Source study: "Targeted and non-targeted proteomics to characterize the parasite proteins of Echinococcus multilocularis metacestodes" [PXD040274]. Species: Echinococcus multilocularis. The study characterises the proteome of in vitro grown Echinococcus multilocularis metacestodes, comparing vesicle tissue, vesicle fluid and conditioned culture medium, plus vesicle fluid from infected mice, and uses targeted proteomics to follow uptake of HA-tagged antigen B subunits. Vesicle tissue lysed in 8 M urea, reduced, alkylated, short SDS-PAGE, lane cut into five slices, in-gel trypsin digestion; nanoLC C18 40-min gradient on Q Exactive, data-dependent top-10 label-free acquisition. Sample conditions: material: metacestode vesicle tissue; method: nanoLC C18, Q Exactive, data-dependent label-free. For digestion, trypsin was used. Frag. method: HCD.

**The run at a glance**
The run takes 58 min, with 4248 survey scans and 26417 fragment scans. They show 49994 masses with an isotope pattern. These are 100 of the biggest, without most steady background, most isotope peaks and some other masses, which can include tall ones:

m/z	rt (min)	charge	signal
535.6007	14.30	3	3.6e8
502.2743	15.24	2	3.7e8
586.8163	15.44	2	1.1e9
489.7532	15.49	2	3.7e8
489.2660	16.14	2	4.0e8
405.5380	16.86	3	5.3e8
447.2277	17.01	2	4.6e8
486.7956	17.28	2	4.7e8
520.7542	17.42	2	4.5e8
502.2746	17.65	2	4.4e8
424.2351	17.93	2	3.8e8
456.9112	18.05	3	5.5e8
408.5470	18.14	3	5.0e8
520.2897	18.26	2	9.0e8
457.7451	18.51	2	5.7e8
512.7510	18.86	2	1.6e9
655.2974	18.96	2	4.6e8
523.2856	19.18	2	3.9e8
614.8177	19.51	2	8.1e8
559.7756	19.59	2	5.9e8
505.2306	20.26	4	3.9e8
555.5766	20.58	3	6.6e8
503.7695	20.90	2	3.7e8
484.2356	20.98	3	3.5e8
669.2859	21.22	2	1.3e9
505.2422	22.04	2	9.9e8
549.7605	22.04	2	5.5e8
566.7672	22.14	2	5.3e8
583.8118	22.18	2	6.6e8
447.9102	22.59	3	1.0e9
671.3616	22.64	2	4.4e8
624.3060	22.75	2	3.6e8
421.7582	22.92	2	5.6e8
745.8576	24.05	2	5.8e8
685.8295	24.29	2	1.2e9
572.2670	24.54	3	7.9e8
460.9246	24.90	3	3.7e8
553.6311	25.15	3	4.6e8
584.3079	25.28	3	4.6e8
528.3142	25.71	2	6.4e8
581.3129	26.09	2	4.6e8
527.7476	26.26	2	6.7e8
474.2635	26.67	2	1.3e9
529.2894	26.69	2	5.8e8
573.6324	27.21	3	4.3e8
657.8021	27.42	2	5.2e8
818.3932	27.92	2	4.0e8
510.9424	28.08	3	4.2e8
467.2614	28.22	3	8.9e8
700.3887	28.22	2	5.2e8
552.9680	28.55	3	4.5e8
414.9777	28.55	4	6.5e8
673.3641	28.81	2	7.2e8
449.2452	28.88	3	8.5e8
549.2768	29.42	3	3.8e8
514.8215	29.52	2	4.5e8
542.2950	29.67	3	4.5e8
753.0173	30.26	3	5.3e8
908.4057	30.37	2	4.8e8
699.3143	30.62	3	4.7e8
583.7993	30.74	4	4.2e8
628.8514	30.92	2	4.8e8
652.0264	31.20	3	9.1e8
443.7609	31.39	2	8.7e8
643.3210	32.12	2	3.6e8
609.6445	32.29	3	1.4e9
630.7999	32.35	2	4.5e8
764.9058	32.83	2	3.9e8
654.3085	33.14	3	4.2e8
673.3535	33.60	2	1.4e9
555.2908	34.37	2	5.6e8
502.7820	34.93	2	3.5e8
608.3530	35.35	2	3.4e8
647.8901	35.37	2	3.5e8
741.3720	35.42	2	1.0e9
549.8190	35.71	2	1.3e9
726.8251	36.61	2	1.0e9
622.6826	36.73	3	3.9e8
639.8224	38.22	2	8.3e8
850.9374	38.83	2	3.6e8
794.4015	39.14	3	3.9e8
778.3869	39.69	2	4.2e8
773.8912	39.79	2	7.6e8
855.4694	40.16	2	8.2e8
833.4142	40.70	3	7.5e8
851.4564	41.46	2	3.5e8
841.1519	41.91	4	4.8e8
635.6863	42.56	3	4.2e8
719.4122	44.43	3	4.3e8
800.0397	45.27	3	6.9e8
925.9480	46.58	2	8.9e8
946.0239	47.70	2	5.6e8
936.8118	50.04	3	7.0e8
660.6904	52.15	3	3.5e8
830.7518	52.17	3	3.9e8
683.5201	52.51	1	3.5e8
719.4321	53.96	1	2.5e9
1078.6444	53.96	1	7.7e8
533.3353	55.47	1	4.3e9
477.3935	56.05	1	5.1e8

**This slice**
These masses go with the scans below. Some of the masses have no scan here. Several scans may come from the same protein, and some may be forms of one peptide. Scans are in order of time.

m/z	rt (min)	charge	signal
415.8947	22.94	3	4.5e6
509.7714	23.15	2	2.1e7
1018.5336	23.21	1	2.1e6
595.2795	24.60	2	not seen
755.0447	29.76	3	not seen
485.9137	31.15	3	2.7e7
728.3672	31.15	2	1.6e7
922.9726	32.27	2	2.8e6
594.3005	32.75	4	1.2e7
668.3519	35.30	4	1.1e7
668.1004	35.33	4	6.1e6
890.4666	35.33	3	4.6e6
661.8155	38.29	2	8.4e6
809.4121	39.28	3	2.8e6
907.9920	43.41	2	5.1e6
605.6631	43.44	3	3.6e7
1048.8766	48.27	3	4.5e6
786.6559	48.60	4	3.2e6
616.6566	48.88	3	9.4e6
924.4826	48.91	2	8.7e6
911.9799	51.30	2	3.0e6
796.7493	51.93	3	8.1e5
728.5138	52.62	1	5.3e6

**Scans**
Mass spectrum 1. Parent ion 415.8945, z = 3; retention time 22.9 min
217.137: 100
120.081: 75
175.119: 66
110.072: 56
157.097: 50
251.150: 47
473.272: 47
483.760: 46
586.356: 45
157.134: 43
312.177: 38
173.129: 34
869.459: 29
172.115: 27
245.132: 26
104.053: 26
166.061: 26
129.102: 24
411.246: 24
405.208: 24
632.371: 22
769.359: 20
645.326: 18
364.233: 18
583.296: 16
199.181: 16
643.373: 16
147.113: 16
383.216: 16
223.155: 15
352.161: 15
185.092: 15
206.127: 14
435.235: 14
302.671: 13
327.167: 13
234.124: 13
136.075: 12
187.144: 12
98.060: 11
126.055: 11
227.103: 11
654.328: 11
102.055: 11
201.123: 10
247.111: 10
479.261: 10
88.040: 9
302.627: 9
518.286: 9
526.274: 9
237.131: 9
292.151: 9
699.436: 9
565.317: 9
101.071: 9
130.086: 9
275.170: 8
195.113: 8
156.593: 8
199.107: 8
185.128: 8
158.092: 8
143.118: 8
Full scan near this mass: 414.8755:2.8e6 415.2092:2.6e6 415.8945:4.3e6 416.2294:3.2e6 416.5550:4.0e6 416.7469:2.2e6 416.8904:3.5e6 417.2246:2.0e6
Assigned peaks: 175.119 y1, 312.177 y2, 156.593 y2^2, 411.246 y3, 206.127 y3^2, 526.274 y4, 583.296 y5, 292.151 y5^2, 654.328 y6, 769.359 y7, 251.150 b2, 364.233 b3, 158.092 y1-NH3, 223.155 a2, 352.161 internal DVH, 479.261 internal HLLD, 88.040 imm(D), 110.072 imm(H)
Top candidate: IHLLDAGDVHR 99%
Source protein: Spectrin beta chain (EmuJ_000849000, A0A068YF82)

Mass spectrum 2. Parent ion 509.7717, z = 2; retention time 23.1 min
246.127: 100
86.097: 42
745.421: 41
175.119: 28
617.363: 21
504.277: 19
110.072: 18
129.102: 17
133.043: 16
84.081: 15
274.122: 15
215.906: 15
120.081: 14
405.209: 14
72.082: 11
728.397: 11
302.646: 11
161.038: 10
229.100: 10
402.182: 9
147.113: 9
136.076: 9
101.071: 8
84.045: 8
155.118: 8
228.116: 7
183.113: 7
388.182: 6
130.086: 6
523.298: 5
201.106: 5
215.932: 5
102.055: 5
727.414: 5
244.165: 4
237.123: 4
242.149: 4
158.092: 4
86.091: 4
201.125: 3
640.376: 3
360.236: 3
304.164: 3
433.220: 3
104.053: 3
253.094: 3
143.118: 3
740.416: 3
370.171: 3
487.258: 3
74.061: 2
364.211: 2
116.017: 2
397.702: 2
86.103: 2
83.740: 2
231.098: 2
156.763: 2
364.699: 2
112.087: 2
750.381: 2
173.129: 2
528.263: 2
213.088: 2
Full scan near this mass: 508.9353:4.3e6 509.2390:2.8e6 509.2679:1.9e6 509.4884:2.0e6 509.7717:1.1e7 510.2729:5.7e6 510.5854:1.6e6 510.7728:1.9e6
Assigned peaks: 175.119 y1, 304.164 y2, 405.209 y3, 504.277 y4, 617.363 y5, 745.421 y6, 274.122 b2, 402.182 b3, 158.092 y1-NH3, 388.182 y3-NH3, 487.258 y4-NH3, 727.414 y6-H2O, 728.397 y6-NH3, 364.211 y6-H2O^2, 364.699 y6-NH3^2, 133.043 a1, 246.127 a2, 173.129 internal VT-CO, 183.113 internal VT-H2O, 201.125 internal VT, 213.088 internal TE-H2O, 231.098 internal TE, 242.149 internal IQ, 72.082 imm(V), 74.061 imm(T), 84.045 imm(E-H2O), 86.097 imm(L/I), 101.071 imm(Q), 102.055 imm(E), 112.087 imm(R-NH3)
Top candidate: C[Carbamidomethyl]IQLVTER 99%
Source protein: Spectrin beta chain (EmuJ_000849000, A0A068YF82)

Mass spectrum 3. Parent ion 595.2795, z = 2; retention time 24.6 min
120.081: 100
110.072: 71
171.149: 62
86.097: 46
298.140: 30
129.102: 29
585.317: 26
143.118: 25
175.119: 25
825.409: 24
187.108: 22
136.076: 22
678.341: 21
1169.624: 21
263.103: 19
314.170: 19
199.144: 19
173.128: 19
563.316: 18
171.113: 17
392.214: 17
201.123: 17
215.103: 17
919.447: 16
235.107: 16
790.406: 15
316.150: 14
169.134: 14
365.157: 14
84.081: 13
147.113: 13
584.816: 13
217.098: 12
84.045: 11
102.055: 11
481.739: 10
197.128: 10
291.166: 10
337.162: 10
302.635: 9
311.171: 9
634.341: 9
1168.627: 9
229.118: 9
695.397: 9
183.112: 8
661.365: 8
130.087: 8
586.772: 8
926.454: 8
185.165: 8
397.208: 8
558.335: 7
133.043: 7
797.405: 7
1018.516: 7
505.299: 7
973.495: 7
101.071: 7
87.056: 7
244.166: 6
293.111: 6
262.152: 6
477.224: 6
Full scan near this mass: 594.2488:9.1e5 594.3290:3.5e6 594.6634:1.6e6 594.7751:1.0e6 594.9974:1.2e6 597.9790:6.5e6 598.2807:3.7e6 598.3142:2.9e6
Assigned peaks: 147.113 y1, 291.166 y3, 392.214 y4, 505.299 y5, 634.341 y6, 797.405 y7, 926.454 y8, 263.103 b2, 129.102 y1-H2O, 130.087 y1-NH3, 235.107 a2, 84.045 imm(E-H2O), 84.081 imm(K-NH3), 86.097 imm(L/I), 102.055 imm(E), 120.081 imm(F), 136.076 imm(Y)
Top candidate: FDEYEITGSK picked at isotope +1 90% or [Acetyl]-ANHFDTSSLR 5%
Another sequence also explains some of the peaks.
Source protein: Calcium-transporting ATPase (EmuJ_000244800, A0A087W259)
Apparently also in the isolation window: VVDVTVPVNYHTGRPK/3 at m/z 594.33, with 199.144 b2, 244.166 y2, 314.170 b3, 558.335 y5, 695.397 y6, 1168.627 y10

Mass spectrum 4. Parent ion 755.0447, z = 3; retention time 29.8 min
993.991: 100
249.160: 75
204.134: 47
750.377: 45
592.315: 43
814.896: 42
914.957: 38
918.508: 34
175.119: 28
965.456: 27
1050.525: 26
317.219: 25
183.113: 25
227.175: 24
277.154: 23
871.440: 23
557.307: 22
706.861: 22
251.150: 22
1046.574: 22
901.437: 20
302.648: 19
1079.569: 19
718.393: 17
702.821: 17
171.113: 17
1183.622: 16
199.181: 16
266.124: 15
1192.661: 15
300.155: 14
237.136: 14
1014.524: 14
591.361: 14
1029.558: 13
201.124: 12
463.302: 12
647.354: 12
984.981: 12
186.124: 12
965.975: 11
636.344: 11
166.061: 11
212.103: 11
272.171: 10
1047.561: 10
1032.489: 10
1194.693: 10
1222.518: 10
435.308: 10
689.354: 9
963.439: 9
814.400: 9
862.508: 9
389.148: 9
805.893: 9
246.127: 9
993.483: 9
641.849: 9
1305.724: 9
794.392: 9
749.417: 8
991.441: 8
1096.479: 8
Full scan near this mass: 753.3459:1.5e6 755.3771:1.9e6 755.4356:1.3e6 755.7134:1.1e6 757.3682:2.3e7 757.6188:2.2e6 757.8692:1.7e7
Assigned peaks: 175.119 y1, 272.171 y2, 557.307 y10^2, 706.861 y13^2, 750.377 y14^2, 814.896 y15^2, 871.440 y16^2, 914.957 y17^2, 993.991 y19^2, 1050.525 y20^2, 277.154 b2, 805.893 y15-H2O^2, 984.981 y19-H2O^2, 249.160 a2
Top candidate: YLGTSIESPSDREEVGSALPR 99%
Source protein: Oxidation resistance protein 1 (EmuJ_000881900, A0A068YD24)

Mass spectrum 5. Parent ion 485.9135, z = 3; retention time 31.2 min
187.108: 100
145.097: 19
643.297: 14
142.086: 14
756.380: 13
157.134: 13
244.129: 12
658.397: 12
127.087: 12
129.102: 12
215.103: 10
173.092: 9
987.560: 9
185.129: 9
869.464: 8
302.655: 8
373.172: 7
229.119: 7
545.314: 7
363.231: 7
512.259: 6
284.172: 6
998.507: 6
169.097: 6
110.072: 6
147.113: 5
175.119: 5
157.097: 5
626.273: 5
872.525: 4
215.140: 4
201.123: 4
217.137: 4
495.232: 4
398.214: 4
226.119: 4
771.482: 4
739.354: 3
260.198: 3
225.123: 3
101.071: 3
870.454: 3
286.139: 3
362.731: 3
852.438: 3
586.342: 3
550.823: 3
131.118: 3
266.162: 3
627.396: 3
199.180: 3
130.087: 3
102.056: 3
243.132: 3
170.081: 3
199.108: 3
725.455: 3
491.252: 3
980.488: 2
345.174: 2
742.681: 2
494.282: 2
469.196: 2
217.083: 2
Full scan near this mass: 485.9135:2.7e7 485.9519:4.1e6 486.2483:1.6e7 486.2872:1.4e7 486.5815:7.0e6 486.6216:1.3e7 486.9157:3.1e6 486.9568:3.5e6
Assigned peaks: 147.113 y1, 284.172 y2, 398.214 y3, 512.259 y4, 643.297 y5, 756.380 y6, 869.464 y7, 998.507 y8, 215.103 b2, 129.102 y1-H2O, 130.087 y1-NH3, 266.162 y2-H2O, 495.232 y4-NH3, 626.273 y5-NH3, 739.354 y6-NH3, 852.438 y7-NH3, 187.108 a2, 157.097 internal GV, 201.123 internal VE-CO, 215.140 internal EL-CO, 225.123 internal EL-H2O, 226.119 internal VSG-H2O, 229.119 internal VE, 243.132 internal EL, 244.129 internal VSG, 286.139 internal GVE, 373.172 internal SGVE, 102.056 imm(E), 110.072 imm(H)
Top candidate: DVSGVELLMNNHK 99%
Source protein: Spectrin beta chain (EmuJ_000849000, A0A068YF82)
Apparently also in the isolation window: TAIAIDTIINQKR/3 at m/z 486.29, with 173.092 b2, 175.119 y1, 545.314 y4, 658.397 y5, 771.482 y6, 872.525 y7, 987.560 y8

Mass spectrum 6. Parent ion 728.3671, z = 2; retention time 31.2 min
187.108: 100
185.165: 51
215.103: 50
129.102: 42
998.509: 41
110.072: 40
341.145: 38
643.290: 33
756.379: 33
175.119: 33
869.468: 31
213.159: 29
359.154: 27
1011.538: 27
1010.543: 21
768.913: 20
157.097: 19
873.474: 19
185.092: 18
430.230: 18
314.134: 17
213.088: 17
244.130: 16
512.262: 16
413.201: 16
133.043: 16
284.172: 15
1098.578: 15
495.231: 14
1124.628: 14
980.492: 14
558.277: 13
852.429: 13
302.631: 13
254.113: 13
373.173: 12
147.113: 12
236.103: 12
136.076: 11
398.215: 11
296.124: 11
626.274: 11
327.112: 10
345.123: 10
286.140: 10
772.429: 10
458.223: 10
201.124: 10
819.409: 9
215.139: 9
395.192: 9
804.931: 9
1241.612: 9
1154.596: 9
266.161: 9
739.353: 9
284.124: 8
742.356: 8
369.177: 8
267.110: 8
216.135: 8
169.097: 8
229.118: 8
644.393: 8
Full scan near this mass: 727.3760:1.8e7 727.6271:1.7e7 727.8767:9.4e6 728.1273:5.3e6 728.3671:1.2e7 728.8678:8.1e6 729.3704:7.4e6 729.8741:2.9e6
The same neutral mass as scan 5, at another charge and at about the same time. Recurring here: scan 5's y1, y2, y3, y4, y5, y6, y7 and y8.
Assigned peaks: 147.113 y1, 284.172 y2, 398.215 y3, 512.262 y4, 643.290 y5, 756.379 y6, 869.468 y7, 998.509 y8, 1154.596 y10, 1241.612 y11, 215.103 b2, 359.154 b4, 458.223 b5, 129.102 y1-H2O, 266.161 y2-H2O, 495.231 y4-NH3, 626.274 y5-NH3, 739.353 y6-NH3, 852.429 y7-NH3, 980.492 y8-H2O, 284.124 b3-H2O, 341.145 b4-H2O, 187.108 a2, 430.230 a5, 157.097 internal GV, 201.124 internal VE-CO, 229.118 internal VE, 244.130 internal VSG, 286.140 internal GVE, 373.173 internal SGVE, 110.072 imm(H)
Top candidate: DVSGVELLMNNHK 99%
Source protein: Spectrin beta chain (EmuJ_000849000, A0A068YF82)
Apparently also in the isolation window: VIETDPSPSC[Carbamidomethyl]IVAPDTVIHTEGSPVKR/4 at m/z 726.87, with 175.119 y1, 213.159 b2, 558.277 b5, 742.356 b7, 772.429 y7, 873.474 y8, 1010.543 y9

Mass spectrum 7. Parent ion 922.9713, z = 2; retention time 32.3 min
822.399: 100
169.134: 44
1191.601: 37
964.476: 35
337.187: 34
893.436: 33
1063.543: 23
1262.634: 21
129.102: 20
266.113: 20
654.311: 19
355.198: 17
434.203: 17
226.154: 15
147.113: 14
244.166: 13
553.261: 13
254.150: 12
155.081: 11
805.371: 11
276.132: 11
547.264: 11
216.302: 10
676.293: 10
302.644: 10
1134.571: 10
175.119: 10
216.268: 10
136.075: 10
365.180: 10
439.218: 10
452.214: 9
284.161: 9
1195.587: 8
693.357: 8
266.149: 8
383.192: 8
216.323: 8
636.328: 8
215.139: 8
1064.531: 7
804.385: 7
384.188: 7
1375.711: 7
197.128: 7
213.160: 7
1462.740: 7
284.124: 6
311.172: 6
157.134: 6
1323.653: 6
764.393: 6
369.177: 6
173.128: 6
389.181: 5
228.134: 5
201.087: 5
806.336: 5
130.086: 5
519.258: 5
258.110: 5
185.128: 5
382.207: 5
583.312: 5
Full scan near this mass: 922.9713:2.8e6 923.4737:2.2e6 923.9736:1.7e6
Assigned peaks: 147.113 y1, 439.218 y3, 553.261 y4, 654.311 y5, 822.399 y7, 893.436 y8, 964.476 y9, 1063.543 y10, 1134.571 y11, 1191.601 y12, 1262.634 y13, 1375.711 y14, 1462.740 y15, 284.124 b3, 383.192 b4, 583.312 b6, 129.102 y1-H2O, 130.086 y1-NH3, 804.385 y7-H2O, 805.371 y7-NH3, 266.113 b3-H2O, 365.180 b4-H2O, 452.214 b5-H2O, 636.328 b7-H2O, 693.357 b8-H2O, 764.393 b9-H2O, 355.198 a4, 155.081 internal GP, 157.134 internal LA-CO, 169.134 internal PV-CO, 185.128 internal LA, 197.128 internal PV, 228.134 internal GAV, 254.150 internal GPV, 266.149 internal PVS-H2O, 284.161 internal PVS, 311.172 internal AAPA, 384.188 internal PATN, 676.293 internal PATNYE, 136.075 imm(Y)
Top candidate: EGPVSLAGAVAAPATNYEK 99%
Source protein: Spectrin beta chain (EmuJ_000849000, A0A068YF82)

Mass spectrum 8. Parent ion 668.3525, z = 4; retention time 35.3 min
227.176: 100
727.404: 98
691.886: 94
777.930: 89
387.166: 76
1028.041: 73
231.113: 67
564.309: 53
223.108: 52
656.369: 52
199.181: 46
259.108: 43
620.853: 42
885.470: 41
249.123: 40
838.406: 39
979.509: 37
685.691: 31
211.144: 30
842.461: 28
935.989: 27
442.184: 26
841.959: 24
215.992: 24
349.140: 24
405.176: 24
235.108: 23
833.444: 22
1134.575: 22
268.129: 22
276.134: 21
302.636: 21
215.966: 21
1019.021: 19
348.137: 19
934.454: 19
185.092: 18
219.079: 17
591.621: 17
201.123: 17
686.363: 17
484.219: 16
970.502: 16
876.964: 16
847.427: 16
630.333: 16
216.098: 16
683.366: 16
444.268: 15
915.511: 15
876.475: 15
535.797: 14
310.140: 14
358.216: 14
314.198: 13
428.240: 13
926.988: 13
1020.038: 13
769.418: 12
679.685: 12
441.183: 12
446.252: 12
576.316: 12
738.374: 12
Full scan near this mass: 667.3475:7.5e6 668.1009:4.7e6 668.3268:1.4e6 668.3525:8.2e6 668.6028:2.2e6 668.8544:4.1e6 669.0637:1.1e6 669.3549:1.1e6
Assigned peaks: 535.797 y9^2, 564.309 y10^2, 620.853 y11^2, 656.369 y12^2, 691.886 y13^2, 727.404 y14^2, 777.930 y15^2, 841.959 y16^2, 885.470 y17^2, 935.989 y18^2, 979.509 y19^2, 1028.041 y20^2, 685.691 y20^3, 405.176 b3, 314.198 y2-NH3, 683.366 y13-NH3^2, 769.418 y15-NH3^2, 833.444 y16-NH3^2, 876.475 y17-H2O^2, 876.964 y17-NH3^2, 926.988 y18-H2O^2, 970.502 y19-H2O^2, 259.108 b2-H2O, 387.166 b3-H2O, 484.219 b4-H2O, 249.123 a2, 185.092 internal PS, 211.144 internal PL, 216.098 internal SQ, 235.108 internal SF, 276.134 internal FQ, 842.461 y16^2 isotope
Top candidate: EFQPLPSTSQTAAALGSFHGTPLRR picked at isotope +1 99%
Source protein: Spectrin beta chain (EmuJ_000849000, A0A068YF82)

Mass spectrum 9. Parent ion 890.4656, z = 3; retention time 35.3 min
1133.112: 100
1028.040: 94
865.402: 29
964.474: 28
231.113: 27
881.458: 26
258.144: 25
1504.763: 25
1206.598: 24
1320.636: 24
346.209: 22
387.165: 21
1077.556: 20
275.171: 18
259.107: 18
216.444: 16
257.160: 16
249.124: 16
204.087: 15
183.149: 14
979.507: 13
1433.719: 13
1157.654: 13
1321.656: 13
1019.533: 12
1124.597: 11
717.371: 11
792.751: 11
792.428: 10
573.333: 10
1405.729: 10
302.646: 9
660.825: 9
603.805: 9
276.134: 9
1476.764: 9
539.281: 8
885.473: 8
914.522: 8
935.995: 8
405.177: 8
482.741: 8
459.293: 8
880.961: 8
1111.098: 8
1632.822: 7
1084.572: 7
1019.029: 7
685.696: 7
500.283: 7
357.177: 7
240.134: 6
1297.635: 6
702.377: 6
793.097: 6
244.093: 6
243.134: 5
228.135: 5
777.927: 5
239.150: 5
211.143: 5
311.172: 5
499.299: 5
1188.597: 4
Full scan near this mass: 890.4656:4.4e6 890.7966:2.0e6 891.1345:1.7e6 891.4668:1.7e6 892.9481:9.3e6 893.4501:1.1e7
Assigned peaks: 777.927 y15^2, 885.473 y17^2, 935.995 y18^2, 979.507 y19^2, 1028.040 y20^2, 1084.572 y21^2, 1133.112 y22^2, 405.177 b3, 1019.029 y20-H2O^2, 1019.533 y20-NH3^2, 1124.597 y22-NH3^2, 259.107 b2-H2O, 387.165 b3-H2O, 249.124 a2, 240.134 internal LGS-H2O, 258.144 internal LGS
Top candidate: EFQPLPSTSQTAAALGSFHGTPLRR 90%
Source protein: Spectrin beta chain (EmuJ_000849000, A0A068YF82)

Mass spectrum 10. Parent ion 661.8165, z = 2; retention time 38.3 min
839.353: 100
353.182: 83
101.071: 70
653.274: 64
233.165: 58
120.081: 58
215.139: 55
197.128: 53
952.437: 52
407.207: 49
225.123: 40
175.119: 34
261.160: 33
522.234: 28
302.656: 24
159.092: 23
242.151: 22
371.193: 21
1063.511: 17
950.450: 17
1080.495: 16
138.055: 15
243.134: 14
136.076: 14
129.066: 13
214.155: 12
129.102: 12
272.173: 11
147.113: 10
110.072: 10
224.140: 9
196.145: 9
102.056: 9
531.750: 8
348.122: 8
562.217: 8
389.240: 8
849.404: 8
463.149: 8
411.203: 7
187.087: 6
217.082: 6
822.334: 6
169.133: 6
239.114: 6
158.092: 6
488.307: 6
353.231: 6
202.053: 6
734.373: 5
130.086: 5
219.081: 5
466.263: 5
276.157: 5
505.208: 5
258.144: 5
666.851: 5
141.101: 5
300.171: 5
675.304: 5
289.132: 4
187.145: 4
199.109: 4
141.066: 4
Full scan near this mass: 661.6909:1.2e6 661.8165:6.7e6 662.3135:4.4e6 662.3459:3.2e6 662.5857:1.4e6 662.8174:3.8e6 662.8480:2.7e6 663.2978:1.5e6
Assigned peaks: 175.119 y1, 407.207 y3, 522.234 y4, 653.274 y5, 839.353 y6, 952.437 y7, 1080.495 y8, 243.134 b2, 371.193 b3, 158.092 y1-NH3, 289.132 y2-NH3, 505.208 y4-NH3, 822.334 y6-NH3, 531.750 y8-H2O^2, 225.123 b2-H2O, 353.182 b3-H2O, 466.263 b4-H2O, 102.056 a1, 215.139 a2, 214.155 internal LQ-CO, 217.082 internal DT, 242.151 internal LQ, 300.171 internal LW, 348.122 internal MDT, 101.071 imm(Q), 159.092 imm(W)
Top candidate: ELQLWMDTMR 99%
Source protein: Spectrin beta chain (EmuJ_000849000, A0A068YF82)
Apparently also in the isolation window: LFITDMDVIEK/2 at m/z 662.35, with 147.113 y1, 261.160 b2, 276.157 y2, 389.240 y3, 488.307 y4, 734.373 y6, 849.404 y7, 950.450 y8

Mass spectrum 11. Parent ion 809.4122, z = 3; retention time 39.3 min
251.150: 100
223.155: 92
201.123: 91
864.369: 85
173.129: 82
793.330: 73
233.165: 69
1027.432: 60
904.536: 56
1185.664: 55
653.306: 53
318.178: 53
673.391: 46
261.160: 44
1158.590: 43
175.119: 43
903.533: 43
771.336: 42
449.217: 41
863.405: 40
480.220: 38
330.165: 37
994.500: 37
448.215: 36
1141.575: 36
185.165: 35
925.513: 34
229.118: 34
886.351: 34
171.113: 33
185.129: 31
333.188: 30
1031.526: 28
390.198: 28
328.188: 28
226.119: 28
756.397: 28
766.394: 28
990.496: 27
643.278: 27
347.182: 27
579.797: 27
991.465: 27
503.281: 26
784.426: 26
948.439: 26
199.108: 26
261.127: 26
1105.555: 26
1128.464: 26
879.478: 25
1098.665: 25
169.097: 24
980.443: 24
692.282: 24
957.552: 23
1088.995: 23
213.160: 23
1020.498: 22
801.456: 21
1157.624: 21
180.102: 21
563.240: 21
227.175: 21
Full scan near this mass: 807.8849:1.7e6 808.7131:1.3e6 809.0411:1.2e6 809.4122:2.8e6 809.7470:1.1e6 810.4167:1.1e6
Assigned peaks: 175.119 y1, 333.188 y3, 448.215 y4, 563.240 y5, 692.282 y6, 793.330 y7, 864.369 y8, 1027.432 y9, 990.496 y18^2, 261.160 b2, 957.552 b9, 1185.664 b11, 233.165 a2, 328.188 internal VLD, 330.165 internal DLT
Top candidate: IFSVRPGTVLDLTYATEDDASR 99%
Source protein: non-specific serine/threonine protein kinase (EmuJ_001182800, A0A068XU86)

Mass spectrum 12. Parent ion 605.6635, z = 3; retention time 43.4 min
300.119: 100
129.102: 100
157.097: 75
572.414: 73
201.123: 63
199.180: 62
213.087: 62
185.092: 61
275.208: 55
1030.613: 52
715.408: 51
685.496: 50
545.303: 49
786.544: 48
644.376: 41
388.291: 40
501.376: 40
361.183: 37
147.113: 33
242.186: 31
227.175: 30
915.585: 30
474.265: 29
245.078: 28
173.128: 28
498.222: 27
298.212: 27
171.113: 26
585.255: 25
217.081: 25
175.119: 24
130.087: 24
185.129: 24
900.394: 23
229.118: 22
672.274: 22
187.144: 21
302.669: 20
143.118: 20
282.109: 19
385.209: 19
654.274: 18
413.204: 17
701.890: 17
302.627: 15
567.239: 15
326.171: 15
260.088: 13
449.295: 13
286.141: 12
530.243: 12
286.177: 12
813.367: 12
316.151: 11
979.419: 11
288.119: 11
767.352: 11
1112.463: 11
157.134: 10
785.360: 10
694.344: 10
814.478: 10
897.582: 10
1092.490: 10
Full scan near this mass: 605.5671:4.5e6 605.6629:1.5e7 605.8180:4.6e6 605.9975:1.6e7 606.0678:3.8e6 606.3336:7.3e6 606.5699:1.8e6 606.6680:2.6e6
Assigned peaks: 147.113 y1, 275.208 y2, 388.291 y3, 501.376 y4, 572.414 y5, 685.496 y6, 786.544 y7, 915.585 y8, 1030.613 y9, 701.890 y13^2, 185.092 b2, 300.119 b3, 413.204 b4, 585.255 b6, 785.360 b8, 900.394 b9, 129.102 y1-H2O, 130.087 y1-NH3, 897.582 y8-H2O, 449.295 y8-H2O^2, 282.109 b3-H2O, 567.239 b6-H2O, 654.274 b7-H2O, 767.352 b8-H2O, 1112.463 b11-H2O, 157.097 a2, 385.209 a4, 143.118 internal LG-CO, 157.134 internal LA-CO, 171.113 internal LG, 173.128 internal SL-CO, 185.129 internal LA, 199.180 internal LL-CO, 201.123 internal SL, 213.087 internal PD, 217.081 internal DE-CO, 227.175 internal LL, 229.118 internal DL, 242.186 internal LK, 245.078 internal DE, 260.088 internal GDS, 286.141 internal DLG, 286.177 internal TLA, 298.212 internal LAL, 316.151 internal DSL, 326.171 internal PDL, 498.222 internal PDLGD
Top candidate: SPDLGDSLDETLALLKK 95%
Source protein: Spectrin beta chain (EmuJ_000849000, A0A068YF82)

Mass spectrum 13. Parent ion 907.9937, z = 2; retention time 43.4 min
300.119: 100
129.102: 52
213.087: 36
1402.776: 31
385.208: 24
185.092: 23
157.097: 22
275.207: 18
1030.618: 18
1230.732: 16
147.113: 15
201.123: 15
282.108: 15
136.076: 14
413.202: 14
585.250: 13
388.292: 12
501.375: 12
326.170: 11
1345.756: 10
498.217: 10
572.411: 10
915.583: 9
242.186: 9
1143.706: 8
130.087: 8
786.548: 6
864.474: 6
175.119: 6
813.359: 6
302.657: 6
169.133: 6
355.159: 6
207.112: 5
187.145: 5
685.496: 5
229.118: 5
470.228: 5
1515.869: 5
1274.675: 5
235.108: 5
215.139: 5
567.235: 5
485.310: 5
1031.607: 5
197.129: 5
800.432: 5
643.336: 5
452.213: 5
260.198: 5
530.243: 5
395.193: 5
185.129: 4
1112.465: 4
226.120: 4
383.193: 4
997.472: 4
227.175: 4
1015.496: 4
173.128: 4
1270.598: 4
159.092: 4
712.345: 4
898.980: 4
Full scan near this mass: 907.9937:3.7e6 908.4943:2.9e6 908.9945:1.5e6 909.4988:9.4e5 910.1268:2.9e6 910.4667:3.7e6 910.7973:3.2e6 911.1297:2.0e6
The same neutral mass as scan 12, in a different charge state and at about the same time. The peaks in common include that scan's y2, y3, y4, y5, y6, y7, y8 and y9.
Assigned peaks: 147.113 y1, 275.207 y2, 388.292 y3, 501.375 y4, 572.411 y5, 685.496 y6, 786.548 y7, 915.583 y8, 1030.618 y9, 1143.706 y10, 1230.732 y11, 1345.756 y12, 1402.776 y13, 1515.869 y14, 864.474 y16^2, 185.092 b2, 300.119 b3, 413.202 b4, 470.228 b5, 585.250 b6, 129.102 y1-H2O, 130.087 y1-NH3, 282.108 b3-H2O, 395.193 b4-H2O, 452.213 b5-H2O, 567.235 b6-H2O, 1112.465 b11-H2O, 157.097 a2, 385.208 a4, 898.980 parent-H2O^2, 173.128 internal SL-CO, 185.129 internal LA, 187.145 internal TL-CO, 197.129 internal TL-H2O, 201.123 internal SL, 213.087 internal PD, 215.139 internal TL, 227.175 internal LL, 229.118 internal DL, 242.186 internal LK, 326.170 internal PDL, 383.193 internal PDLG, 498.217 internal PDLGD
Top candidate: SPDLGDSLDETLALLKK 99%
Source protein: Spectrin beta chain (EmuJ_000849000, A0A068YF82)

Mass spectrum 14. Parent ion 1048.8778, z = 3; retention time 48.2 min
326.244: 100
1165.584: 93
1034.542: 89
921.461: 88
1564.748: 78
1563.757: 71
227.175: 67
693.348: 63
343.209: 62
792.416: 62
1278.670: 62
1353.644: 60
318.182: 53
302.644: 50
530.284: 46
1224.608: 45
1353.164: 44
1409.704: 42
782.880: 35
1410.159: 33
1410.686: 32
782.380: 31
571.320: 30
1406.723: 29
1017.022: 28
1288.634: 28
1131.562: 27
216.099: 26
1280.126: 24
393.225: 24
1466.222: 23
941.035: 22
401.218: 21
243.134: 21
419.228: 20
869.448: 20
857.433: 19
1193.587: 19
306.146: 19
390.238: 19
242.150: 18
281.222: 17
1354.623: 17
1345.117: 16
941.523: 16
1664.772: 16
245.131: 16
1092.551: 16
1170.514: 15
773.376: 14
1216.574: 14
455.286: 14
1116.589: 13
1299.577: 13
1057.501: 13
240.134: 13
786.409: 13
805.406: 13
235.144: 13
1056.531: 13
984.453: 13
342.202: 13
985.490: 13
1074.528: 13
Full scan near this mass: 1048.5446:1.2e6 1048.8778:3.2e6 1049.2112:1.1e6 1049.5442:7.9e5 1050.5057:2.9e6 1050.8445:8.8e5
Assigned peaks: 393.225 y3, 530.284 y4, 693.348 y5, 792.416 y6, 921.461 y7, 1034.542 y8, 1165.584 y9, 1278.670 y10, 1406.723 y11, 1017.022 y16^2, 1074.528 y17^2, 1131.562 y18^2, 1224.608 y19^2, 1288.634 y20^2, 1353.164 y21^2, 1409.704 y22^2, 1466.222 y23^2, 326.244 b3, 869.448 b14^2, 1280.126 y20-NH3^2, 227.175 internal LL, 242.150 internal LQ, 243.134 internal LE, 245.131 internal LM, 342.202 internal LEV
Top candidate: VLLLEQWNDRNENLQLMLEVYHFAR picked at isotope +1 99%
Source protein: Spectrin beta chain (EmuJ_000849000, A0A068YF82)

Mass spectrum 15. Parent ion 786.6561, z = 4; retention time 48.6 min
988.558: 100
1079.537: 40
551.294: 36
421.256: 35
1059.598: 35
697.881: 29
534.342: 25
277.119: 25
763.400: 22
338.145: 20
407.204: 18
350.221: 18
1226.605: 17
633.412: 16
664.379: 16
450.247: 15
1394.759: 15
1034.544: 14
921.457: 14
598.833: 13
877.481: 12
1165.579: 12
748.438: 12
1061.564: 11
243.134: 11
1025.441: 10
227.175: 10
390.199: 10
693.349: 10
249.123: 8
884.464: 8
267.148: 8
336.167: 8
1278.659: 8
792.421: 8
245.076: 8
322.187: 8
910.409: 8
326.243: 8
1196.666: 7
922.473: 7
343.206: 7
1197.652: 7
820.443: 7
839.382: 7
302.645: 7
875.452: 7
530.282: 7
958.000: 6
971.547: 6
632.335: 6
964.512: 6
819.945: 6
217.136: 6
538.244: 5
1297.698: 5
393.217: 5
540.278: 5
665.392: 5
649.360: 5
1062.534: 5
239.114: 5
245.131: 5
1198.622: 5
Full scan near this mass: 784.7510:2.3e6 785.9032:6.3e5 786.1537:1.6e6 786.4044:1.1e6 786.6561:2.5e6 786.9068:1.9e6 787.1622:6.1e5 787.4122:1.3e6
Assigned peaks: 393.217 y3, 530.282 y4, 693.349 y5, 792.421 y6, 921.457 y7, 1034.544 y8, 1165.579 y9, 1278.659 y10, 326.243 b3
Top candidate: VLLLEQWNDRNENLQLMLEVYHFAR 90%
Source protein: Spectrin beta chain (EmuJ_000849000, A0A068YF82)

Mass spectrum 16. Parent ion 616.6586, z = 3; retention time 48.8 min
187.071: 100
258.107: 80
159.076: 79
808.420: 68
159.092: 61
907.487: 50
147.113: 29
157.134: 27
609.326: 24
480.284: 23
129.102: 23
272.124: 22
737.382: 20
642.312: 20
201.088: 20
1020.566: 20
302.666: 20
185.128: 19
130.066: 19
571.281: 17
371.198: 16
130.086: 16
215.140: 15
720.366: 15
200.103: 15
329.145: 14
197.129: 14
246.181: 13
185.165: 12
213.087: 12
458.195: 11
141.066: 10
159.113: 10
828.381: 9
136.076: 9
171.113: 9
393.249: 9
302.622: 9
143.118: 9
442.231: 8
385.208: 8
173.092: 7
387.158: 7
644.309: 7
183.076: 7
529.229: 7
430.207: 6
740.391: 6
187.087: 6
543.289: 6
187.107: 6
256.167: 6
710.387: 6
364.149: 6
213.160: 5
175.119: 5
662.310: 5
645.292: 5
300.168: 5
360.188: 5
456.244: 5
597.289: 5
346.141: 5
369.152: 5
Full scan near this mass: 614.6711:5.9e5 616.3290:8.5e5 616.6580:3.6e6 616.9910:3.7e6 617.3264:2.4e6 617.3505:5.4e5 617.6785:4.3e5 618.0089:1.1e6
Assigned peaks: 147.113 y1, 246.181 y2, 393.249 y3, 197.129 y3^2, 480.284 y4, 609.326 y5, 737.382 y6, 808.420 y7, 907.487 y8, 1020.566 y9, 187.071 b2, 258.107 b3, 371.198 b4, 442.231 b5, 571.281 b6, 642.312 b7, 828.381 b8, 129.102 y1-H2O, 130.086 y1-NH3, 720.366 y6-NH3, 360.188 y6-H2O^2, 159.076 a2, 143.118 internal VA-CO, 157.134 internal AI-CO, 171.113 internal VA, 173.092 internal AE-CO, 183.076 internal AE-H2O, 185.128 internal AI, 185.165 internal LV-CO, 200.103 internal AQ, 201.088 internal AE, 213.160 internal LV, 256.167 internal AAI, 272.124 internal AEA, 329.145 internal AQE, 346.141 internal ESF-H2O, 364.149 internal ESF, 385.208 internal AIAE, 159.092 imm(W)
Top candidate: DAAIAEAWLVAQESFVK 99%
Source protein: Spectrin beta chain (EmuJ_000849000, A0A068YF82)

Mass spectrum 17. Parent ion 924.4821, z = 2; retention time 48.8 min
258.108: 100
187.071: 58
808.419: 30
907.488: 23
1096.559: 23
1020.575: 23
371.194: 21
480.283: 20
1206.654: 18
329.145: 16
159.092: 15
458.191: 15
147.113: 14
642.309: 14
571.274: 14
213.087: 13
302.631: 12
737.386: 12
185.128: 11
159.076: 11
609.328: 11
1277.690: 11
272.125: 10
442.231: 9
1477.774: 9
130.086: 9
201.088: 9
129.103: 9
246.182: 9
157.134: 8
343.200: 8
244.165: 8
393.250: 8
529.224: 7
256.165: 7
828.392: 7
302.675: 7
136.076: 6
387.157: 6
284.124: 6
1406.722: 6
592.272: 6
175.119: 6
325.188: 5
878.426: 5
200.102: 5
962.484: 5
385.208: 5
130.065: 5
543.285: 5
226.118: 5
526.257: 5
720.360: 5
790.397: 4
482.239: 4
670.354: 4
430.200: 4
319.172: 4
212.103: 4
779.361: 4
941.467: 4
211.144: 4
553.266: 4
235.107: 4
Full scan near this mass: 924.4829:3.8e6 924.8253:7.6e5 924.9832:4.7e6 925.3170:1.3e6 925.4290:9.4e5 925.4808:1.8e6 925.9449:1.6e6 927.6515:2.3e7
The same neutral mass as scan 16, in a different charge state and at about the same time. The peaks in common include scan 16's y2, y3, y4, y5, y6, y7, y8 and y9.
Assigned peaks: 147.113 y1, 246.182 y2, 393.250 y3, 480.283 y4, 609.328 y5, 737.386 y6, 808.419 y7, 907.488 y8, 1020.575 y9, 1206.654 y10, 1277.690 y11, 1406.722 y12, 1477.774 y13, 187.071 b2, 258.108 b3, 371.194 b4, 442.231 b5, 571.274 b6, 642.309 b7, 828.392 b8, 941.467 b9, 129.103 y1-H2O, 130.086 y1-NH3, 720.360 y6-NH3, 553.266 b6-H2O, 159.076 a2, 343.200 a4, 157.134 internal AI-CO, 185.128 internal AI, 200.102 internal AQ, 201.088 internal AE, 235.107 internal SF, 256.165 internal AAI, 272.125 internal AEA, 329.145 internal AQE, 385.208 internal AIAE, 159.092 imm(W)
Top candidate: DAAIAEAWLVAQESFVK 99%
Source protein: Spectrin beta chain (EmuJ_000849000, A0A068YF82)

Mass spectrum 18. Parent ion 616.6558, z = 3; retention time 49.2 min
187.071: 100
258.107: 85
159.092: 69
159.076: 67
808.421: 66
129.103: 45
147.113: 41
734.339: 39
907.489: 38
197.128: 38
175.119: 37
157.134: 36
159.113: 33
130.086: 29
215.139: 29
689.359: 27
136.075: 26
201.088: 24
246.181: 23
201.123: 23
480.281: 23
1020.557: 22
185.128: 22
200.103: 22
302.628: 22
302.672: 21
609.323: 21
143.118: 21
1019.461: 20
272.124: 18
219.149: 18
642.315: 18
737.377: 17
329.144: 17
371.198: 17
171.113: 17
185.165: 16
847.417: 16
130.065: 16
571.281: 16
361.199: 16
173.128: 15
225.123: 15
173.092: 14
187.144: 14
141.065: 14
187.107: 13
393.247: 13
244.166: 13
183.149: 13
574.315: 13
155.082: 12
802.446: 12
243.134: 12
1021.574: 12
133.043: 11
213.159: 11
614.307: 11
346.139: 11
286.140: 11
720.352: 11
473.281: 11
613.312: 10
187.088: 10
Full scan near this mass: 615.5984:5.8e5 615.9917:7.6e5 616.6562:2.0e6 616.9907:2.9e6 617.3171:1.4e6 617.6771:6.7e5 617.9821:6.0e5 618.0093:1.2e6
Same neutral mass as scan 17, in a different charge state and at about the same time. The peaks in common include that scan's y2, y3, y4, y5, y6, y7, y8 and y9.
Assigned peaks: 147.113 y1, 246.181 y2, 393.247 y3, 197.128 y3^2, 480.281 y4, 609.323 y5, 737.377 y6, 808.421 y7, 907.489 y8, 1020.557 y9, 187.071 b2, 258.107 b3, 371.198 b4, 642.315 b7, 129.103 y1-H2O, 130.086 y1-NH3, 720.352 y6-NH3, 159.076 a2, 143.118 internal VA-CO, 157.134 internal AI-CO, 171.113 internal VA, 173.092 internal AE-CO, 185.128 internal AI, 185.165 internal LV-CO, 200.103 internal AQ, 201.088 internal AE, 213.159 internal LV, 272.124 internal AEA, 329.144 internal AQE, 159.092 imm(W)
Top candidate: DAAIAEAWLVAQESFVK 99%
Source protein: Spectrin beta chain (EmuJ_000849000, A0A068YF82)

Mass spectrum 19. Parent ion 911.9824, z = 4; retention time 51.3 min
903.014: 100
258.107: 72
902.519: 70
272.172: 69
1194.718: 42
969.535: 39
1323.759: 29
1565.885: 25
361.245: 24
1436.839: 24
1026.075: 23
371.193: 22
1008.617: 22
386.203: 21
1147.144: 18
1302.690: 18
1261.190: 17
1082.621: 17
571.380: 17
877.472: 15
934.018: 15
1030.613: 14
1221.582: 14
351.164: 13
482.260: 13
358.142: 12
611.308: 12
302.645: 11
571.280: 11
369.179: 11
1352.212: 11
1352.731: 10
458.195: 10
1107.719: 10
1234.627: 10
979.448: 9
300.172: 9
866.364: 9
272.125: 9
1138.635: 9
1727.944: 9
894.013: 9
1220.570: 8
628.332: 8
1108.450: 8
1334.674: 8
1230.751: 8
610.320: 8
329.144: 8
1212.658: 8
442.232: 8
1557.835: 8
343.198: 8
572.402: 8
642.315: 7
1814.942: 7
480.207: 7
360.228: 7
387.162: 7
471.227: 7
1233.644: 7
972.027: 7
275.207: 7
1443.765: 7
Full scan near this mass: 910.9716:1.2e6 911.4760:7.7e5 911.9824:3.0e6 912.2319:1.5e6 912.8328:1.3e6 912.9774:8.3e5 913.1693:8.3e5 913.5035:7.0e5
Assigned peaks: 275.207 y2, 572.402 y5, 1030.613 y9, 1230.751 y11, 1727.944 y16, 1814.942 y17, 972.027 y18^2, 1138.635 y21^2, 1302.690 y24^2, 1352.212 y25^2, 258.107 b3, 371.193 b4, 442.232 b5, 571.280 b6, 642.315 b7, 343.198 a4
Top candidate: DAAIAEAWLVAQESFVKSPDLGDSLDETLALLKK picked at isotope +1 90%
Source protein: Spectrin beta chain (EmuJ_000849000, A0A068YF82)

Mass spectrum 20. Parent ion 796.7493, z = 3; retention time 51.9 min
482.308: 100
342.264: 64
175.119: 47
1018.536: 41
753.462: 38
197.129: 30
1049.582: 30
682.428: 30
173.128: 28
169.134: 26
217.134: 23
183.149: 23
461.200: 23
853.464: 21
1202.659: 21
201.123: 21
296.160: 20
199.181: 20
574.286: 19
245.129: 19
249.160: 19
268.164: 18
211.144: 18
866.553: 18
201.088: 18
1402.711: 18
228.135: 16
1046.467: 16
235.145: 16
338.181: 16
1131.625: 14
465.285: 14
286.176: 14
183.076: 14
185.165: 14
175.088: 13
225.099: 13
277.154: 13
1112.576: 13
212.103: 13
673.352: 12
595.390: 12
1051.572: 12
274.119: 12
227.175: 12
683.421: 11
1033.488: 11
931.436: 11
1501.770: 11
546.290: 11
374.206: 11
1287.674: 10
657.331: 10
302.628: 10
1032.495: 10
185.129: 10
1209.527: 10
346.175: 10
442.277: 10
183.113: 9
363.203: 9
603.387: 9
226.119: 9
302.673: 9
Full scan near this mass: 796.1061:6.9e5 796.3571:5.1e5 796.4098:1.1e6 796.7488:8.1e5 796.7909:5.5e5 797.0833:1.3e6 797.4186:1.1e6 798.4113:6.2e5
Assigned peaks: 175.119 y1, 482.308 y4, 595.390 y5, 682.428 y6, 753.462 y7, 866.553 y8, 1287.674 y11, 1402.711 y12, 1501.770 y13, 201.088 b2, 465.285 y4-NH3, 183.076 b2-H2O, 296.160 b3-H2O, 286.176 a3, 346.175 internal PFT, 461.200 internal PFTD, 574.286 internal PFTDL, 673.352 internal PFTDLV
Top candidate: [Acetyl]-ASIPFTDLVDEEYIASLPPLR 99%
Source protein: Oxidation resistance protein 1 (EmuJ_000881900, A0A068YD24)

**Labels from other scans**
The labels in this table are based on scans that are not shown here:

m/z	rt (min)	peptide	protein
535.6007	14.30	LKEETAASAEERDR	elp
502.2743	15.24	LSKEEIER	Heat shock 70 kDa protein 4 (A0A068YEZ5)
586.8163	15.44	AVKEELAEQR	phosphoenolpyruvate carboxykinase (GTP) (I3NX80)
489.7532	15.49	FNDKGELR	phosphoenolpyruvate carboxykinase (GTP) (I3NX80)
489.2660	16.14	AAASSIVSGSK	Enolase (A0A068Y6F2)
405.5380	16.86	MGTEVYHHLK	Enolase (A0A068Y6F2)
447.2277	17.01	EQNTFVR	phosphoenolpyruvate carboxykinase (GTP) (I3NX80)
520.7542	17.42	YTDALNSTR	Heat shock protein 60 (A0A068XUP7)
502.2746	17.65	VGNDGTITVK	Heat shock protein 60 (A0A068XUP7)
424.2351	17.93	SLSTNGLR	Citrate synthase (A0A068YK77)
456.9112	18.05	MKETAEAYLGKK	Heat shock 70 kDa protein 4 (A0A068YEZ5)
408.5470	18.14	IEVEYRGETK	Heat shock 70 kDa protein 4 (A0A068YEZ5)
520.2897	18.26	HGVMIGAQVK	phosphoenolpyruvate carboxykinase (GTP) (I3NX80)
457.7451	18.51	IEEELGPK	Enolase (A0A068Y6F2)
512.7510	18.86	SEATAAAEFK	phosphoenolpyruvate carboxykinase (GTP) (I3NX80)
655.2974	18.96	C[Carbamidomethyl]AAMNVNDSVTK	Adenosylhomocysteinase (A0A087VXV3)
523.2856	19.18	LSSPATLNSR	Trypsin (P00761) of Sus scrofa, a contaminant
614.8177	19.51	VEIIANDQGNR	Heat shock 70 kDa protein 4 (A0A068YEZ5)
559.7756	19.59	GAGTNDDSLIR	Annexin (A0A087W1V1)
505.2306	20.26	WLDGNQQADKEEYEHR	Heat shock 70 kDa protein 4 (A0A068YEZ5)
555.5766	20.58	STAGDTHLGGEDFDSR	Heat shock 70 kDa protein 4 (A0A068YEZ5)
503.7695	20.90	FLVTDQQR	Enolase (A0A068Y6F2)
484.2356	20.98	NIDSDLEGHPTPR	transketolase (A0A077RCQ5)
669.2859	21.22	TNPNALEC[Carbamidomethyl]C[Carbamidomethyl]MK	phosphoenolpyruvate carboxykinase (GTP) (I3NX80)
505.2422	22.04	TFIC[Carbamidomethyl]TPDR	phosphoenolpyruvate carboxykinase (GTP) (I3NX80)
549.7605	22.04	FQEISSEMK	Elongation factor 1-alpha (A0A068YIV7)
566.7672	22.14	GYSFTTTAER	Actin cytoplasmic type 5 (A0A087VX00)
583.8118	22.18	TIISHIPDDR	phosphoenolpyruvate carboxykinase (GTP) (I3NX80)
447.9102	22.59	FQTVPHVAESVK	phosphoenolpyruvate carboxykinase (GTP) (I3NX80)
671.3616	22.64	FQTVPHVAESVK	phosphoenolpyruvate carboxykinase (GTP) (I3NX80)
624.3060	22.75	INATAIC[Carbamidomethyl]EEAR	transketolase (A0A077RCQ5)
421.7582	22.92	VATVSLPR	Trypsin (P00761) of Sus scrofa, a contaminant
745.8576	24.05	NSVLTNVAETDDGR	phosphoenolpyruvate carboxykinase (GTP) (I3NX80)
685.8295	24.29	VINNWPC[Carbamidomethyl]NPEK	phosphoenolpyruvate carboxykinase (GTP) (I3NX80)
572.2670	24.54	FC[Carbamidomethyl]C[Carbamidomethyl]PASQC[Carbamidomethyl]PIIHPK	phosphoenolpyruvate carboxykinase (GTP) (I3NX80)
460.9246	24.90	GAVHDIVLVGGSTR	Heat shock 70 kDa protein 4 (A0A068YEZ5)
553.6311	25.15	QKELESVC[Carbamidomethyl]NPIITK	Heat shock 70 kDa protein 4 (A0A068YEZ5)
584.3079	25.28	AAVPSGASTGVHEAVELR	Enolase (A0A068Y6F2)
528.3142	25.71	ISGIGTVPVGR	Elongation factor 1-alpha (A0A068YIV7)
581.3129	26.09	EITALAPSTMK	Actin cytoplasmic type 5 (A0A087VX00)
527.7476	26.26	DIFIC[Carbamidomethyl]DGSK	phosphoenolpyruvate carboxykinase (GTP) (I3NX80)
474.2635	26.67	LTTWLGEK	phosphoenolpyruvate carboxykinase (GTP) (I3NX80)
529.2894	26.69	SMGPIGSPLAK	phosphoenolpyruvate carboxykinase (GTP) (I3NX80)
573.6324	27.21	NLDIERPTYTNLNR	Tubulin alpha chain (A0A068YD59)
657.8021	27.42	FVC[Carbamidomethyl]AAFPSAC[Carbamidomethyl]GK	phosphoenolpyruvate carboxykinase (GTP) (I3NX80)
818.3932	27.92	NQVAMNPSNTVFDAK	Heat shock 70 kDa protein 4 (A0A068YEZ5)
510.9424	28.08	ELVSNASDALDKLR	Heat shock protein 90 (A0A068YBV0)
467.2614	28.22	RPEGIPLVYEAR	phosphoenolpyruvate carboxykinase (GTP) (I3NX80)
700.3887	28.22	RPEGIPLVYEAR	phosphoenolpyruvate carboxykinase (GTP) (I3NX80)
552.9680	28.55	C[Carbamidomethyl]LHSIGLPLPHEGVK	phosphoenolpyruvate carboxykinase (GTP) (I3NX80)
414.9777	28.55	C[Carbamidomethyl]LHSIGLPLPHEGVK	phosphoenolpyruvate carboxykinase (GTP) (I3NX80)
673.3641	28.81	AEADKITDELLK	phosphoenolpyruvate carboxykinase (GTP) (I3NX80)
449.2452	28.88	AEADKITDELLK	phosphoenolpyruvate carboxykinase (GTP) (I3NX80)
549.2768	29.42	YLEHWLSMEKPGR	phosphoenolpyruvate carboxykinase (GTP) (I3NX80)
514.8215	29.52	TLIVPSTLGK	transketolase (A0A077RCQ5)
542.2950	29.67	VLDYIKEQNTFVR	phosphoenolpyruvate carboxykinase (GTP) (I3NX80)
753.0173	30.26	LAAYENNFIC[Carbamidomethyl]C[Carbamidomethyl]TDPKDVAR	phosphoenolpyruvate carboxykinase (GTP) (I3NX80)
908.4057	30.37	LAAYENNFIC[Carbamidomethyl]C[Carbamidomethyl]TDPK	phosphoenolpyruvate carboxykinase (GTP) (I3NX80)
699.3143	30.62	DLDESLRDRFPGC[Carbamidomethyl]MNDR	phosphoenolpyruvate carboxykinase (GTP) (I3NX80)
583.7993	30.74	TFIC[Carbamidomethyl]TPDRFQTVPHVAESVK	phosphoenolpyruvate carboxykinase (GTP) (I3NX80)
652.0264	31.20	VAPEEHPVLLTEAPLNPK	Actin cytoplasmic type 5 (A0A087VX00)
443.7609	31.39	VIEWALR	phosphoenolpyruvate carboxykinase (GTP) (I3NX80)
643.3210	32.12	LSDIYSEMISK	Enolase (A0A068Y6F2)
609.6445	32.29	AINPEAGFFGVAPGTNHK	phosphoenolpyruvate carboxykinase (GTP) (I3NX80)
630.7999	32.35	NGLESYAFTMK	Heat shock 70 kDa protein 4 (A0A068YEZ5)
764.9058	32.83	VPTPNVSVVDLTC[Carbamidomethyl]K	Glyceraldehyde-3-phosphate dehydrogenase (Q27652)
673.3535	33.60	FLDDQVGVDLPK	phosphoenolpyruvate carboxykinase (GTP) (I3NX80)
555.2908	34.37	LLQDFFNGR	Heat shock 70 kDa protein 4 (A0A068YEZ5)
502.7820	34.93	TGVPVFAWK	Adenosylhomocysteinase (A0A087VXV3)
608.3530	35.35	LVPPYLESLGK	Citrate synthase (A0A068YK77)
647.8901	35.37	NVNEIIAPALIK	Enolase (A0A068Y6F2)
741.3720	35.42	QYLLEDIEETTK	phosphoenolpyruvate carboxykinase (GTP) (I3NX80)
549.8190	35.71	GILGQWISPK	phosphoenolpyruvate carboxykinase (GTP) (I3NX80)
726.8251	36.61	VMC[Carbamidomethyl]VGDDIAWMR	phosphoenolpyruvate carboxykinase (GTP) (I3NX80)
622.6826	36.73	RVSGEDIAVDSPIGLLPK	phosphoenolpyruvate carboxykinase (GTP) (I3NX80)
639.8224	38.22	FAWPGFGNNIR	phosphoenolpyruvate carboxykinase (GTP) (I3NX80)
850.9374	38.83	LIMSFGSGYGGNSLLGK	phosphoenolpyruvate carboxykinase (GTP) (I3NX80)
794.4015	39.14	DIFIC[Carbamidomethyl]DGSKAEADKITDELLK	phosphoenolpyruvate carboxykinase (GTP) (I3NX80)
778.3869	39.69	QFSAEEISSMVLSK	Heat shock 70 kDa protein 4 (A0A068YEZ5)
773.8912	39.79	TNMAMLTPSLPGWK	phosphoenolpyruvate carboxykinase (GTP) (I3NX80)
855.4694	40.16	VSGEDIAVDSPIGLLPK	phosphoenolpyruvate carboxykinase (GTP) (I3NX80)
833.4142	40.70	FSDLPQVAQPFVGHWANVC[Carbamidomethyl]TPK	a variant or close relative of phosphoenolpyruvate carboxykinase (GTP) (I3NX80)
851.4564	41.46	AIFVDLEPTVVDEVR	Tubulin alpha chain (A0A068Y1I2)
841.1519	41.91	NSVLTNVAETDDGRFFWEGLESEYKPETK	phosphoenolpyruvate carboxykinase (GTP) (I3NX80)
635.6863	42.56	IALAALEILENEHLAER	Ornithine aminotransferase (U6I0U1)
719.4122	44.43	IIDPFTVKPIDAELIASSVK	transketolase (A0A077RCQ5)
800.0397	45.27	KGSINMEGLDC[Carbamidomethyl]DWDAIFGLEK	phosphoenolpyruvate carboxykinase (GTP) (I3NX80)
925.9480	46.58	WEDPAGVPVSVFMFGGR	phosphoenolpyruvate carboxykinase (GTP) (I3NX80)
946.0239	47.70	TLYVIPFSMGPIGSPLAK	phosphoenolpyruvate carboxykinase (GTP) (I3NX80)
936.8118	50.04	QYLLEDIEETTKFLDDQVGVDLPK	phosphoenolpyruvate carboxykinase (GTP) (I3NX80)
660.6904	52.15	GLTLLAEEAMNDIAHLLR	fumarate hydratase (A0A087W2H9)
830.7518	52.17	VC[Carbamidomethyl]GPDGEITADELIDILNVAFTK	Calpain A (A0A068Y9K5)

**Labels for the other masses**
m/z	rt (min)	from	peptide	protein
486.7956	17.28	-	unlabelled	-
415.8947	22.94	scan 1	IHLLDAGDVHR	Spectrin beta chain (A0A068YF82)
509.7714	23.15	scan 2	C[Carbamidomethyl]IQLVTER	Spectrin beta chain (A0A068YF82)
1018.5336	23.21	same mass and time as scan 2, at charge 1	C[Carbamidomethyl]IQLVTER	Spectrin beta chain (A0A068YF82)
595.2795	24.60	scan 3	FDEYEITGSK picked at isotope +1	Calcium-transporting ATPase (A0A087W259)
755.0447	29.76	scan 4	YLGTSIESPSDREEVGSALPR	Oxidation resistance protein 1 (A0A068YD24)
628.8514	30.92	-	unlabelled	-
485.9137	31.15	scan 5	DVSGVELLMNNHK	Spectrin beta chain (A0A068YF82)
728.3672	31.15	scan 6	DVSGVELLMNNHK	Spectrin beta chain (A0A068YF82)
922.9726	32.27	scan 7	EGPVSLAGAVAAPATNYEK	Spectrin beta chain (A0A068YF82)
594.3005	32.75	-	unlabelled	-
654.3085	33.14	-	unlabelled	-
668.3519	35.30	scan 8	EFQPLPSTSQTAAALGSFHGTPLRR picked at isotope +1	Spectrin beta chain (A0A068YF82)
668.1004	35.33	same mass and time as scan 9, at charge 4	EFQPLPSTSQTAAALGSFHGTPLRR	Spectrin beta chain (A0A068YF82)
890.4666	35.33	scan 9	EFQPLPSTSQTAAALGSFHGTPLRR	Spectrin beta chain (A0A068YF82)
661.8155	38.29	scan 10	ELQLWMDTMR	Spectrin beta chain (A0A068YF82)
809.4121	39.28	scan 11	IFSVRPGTVLDLTYATEDDASR	non-specific serine/threonine protein kinase (A0A068XU86)
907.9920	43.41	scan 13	SPDLGDSLDETLALLKK	Spectrin beta chain (A0A068YF82)
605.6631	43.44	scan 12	SPDLGDSLDETLALLKK	Spectrin beta chain (A0A068YF82)
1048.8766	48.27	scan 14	VLLLEQWNDRNENLQLMLEVYHFAR picked at isotope +1	Spectrin beta chain (A0A068YF82)
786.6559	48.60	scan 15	VLLLEQWNDRNENLQLMLEVYHFAR	Spectrin beta chain (A0A068YF82)
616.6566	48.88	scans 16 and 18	DAAIAEAWLVAQESFVK	Spectrin beta chain (A0A068YF82)
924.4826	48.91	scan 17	DAAIAEAWLVAQESFVK	Spectrin beta chain (A0A068YF82)
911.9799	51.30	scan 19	DAAIAEAWLVAQESFVKSPDLGDSLDETLALLKK picked at isotope +1	Spectrin beta chain (A0A068YF82)
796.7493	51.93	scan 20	[Acetyl]-ASIPFTDLVDEEYIASLPPLR	Oxidation resistance protein 1 (A0A068YD24)
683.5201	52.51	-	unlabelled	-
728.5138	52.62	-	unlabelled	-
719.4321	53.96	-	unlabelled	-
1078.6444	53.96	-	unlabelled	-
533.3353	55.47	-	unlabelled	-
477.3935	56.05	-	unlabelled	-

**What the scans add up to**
- Scans 1, 2, 5, 6, 7, 8, 9, 10, 12, 13, 14, 15, 16, 17, 18 and 19: 10 peptides of Spectrin beta chain (EmuJ_000849000, A0A068YF82). These scans cover residues 1902-1912, 1919-1928, 1939-1951, 1989-2055, 2108-2132 and 2212-2230 of its 2332 residues.
- Scans 4 and 20: 2 peptides of Oxidation resistance protein 1 (EmuJ_000881900, A0A068YD24). These scans cover residues 2-22 and 71-91 of its 620 residues.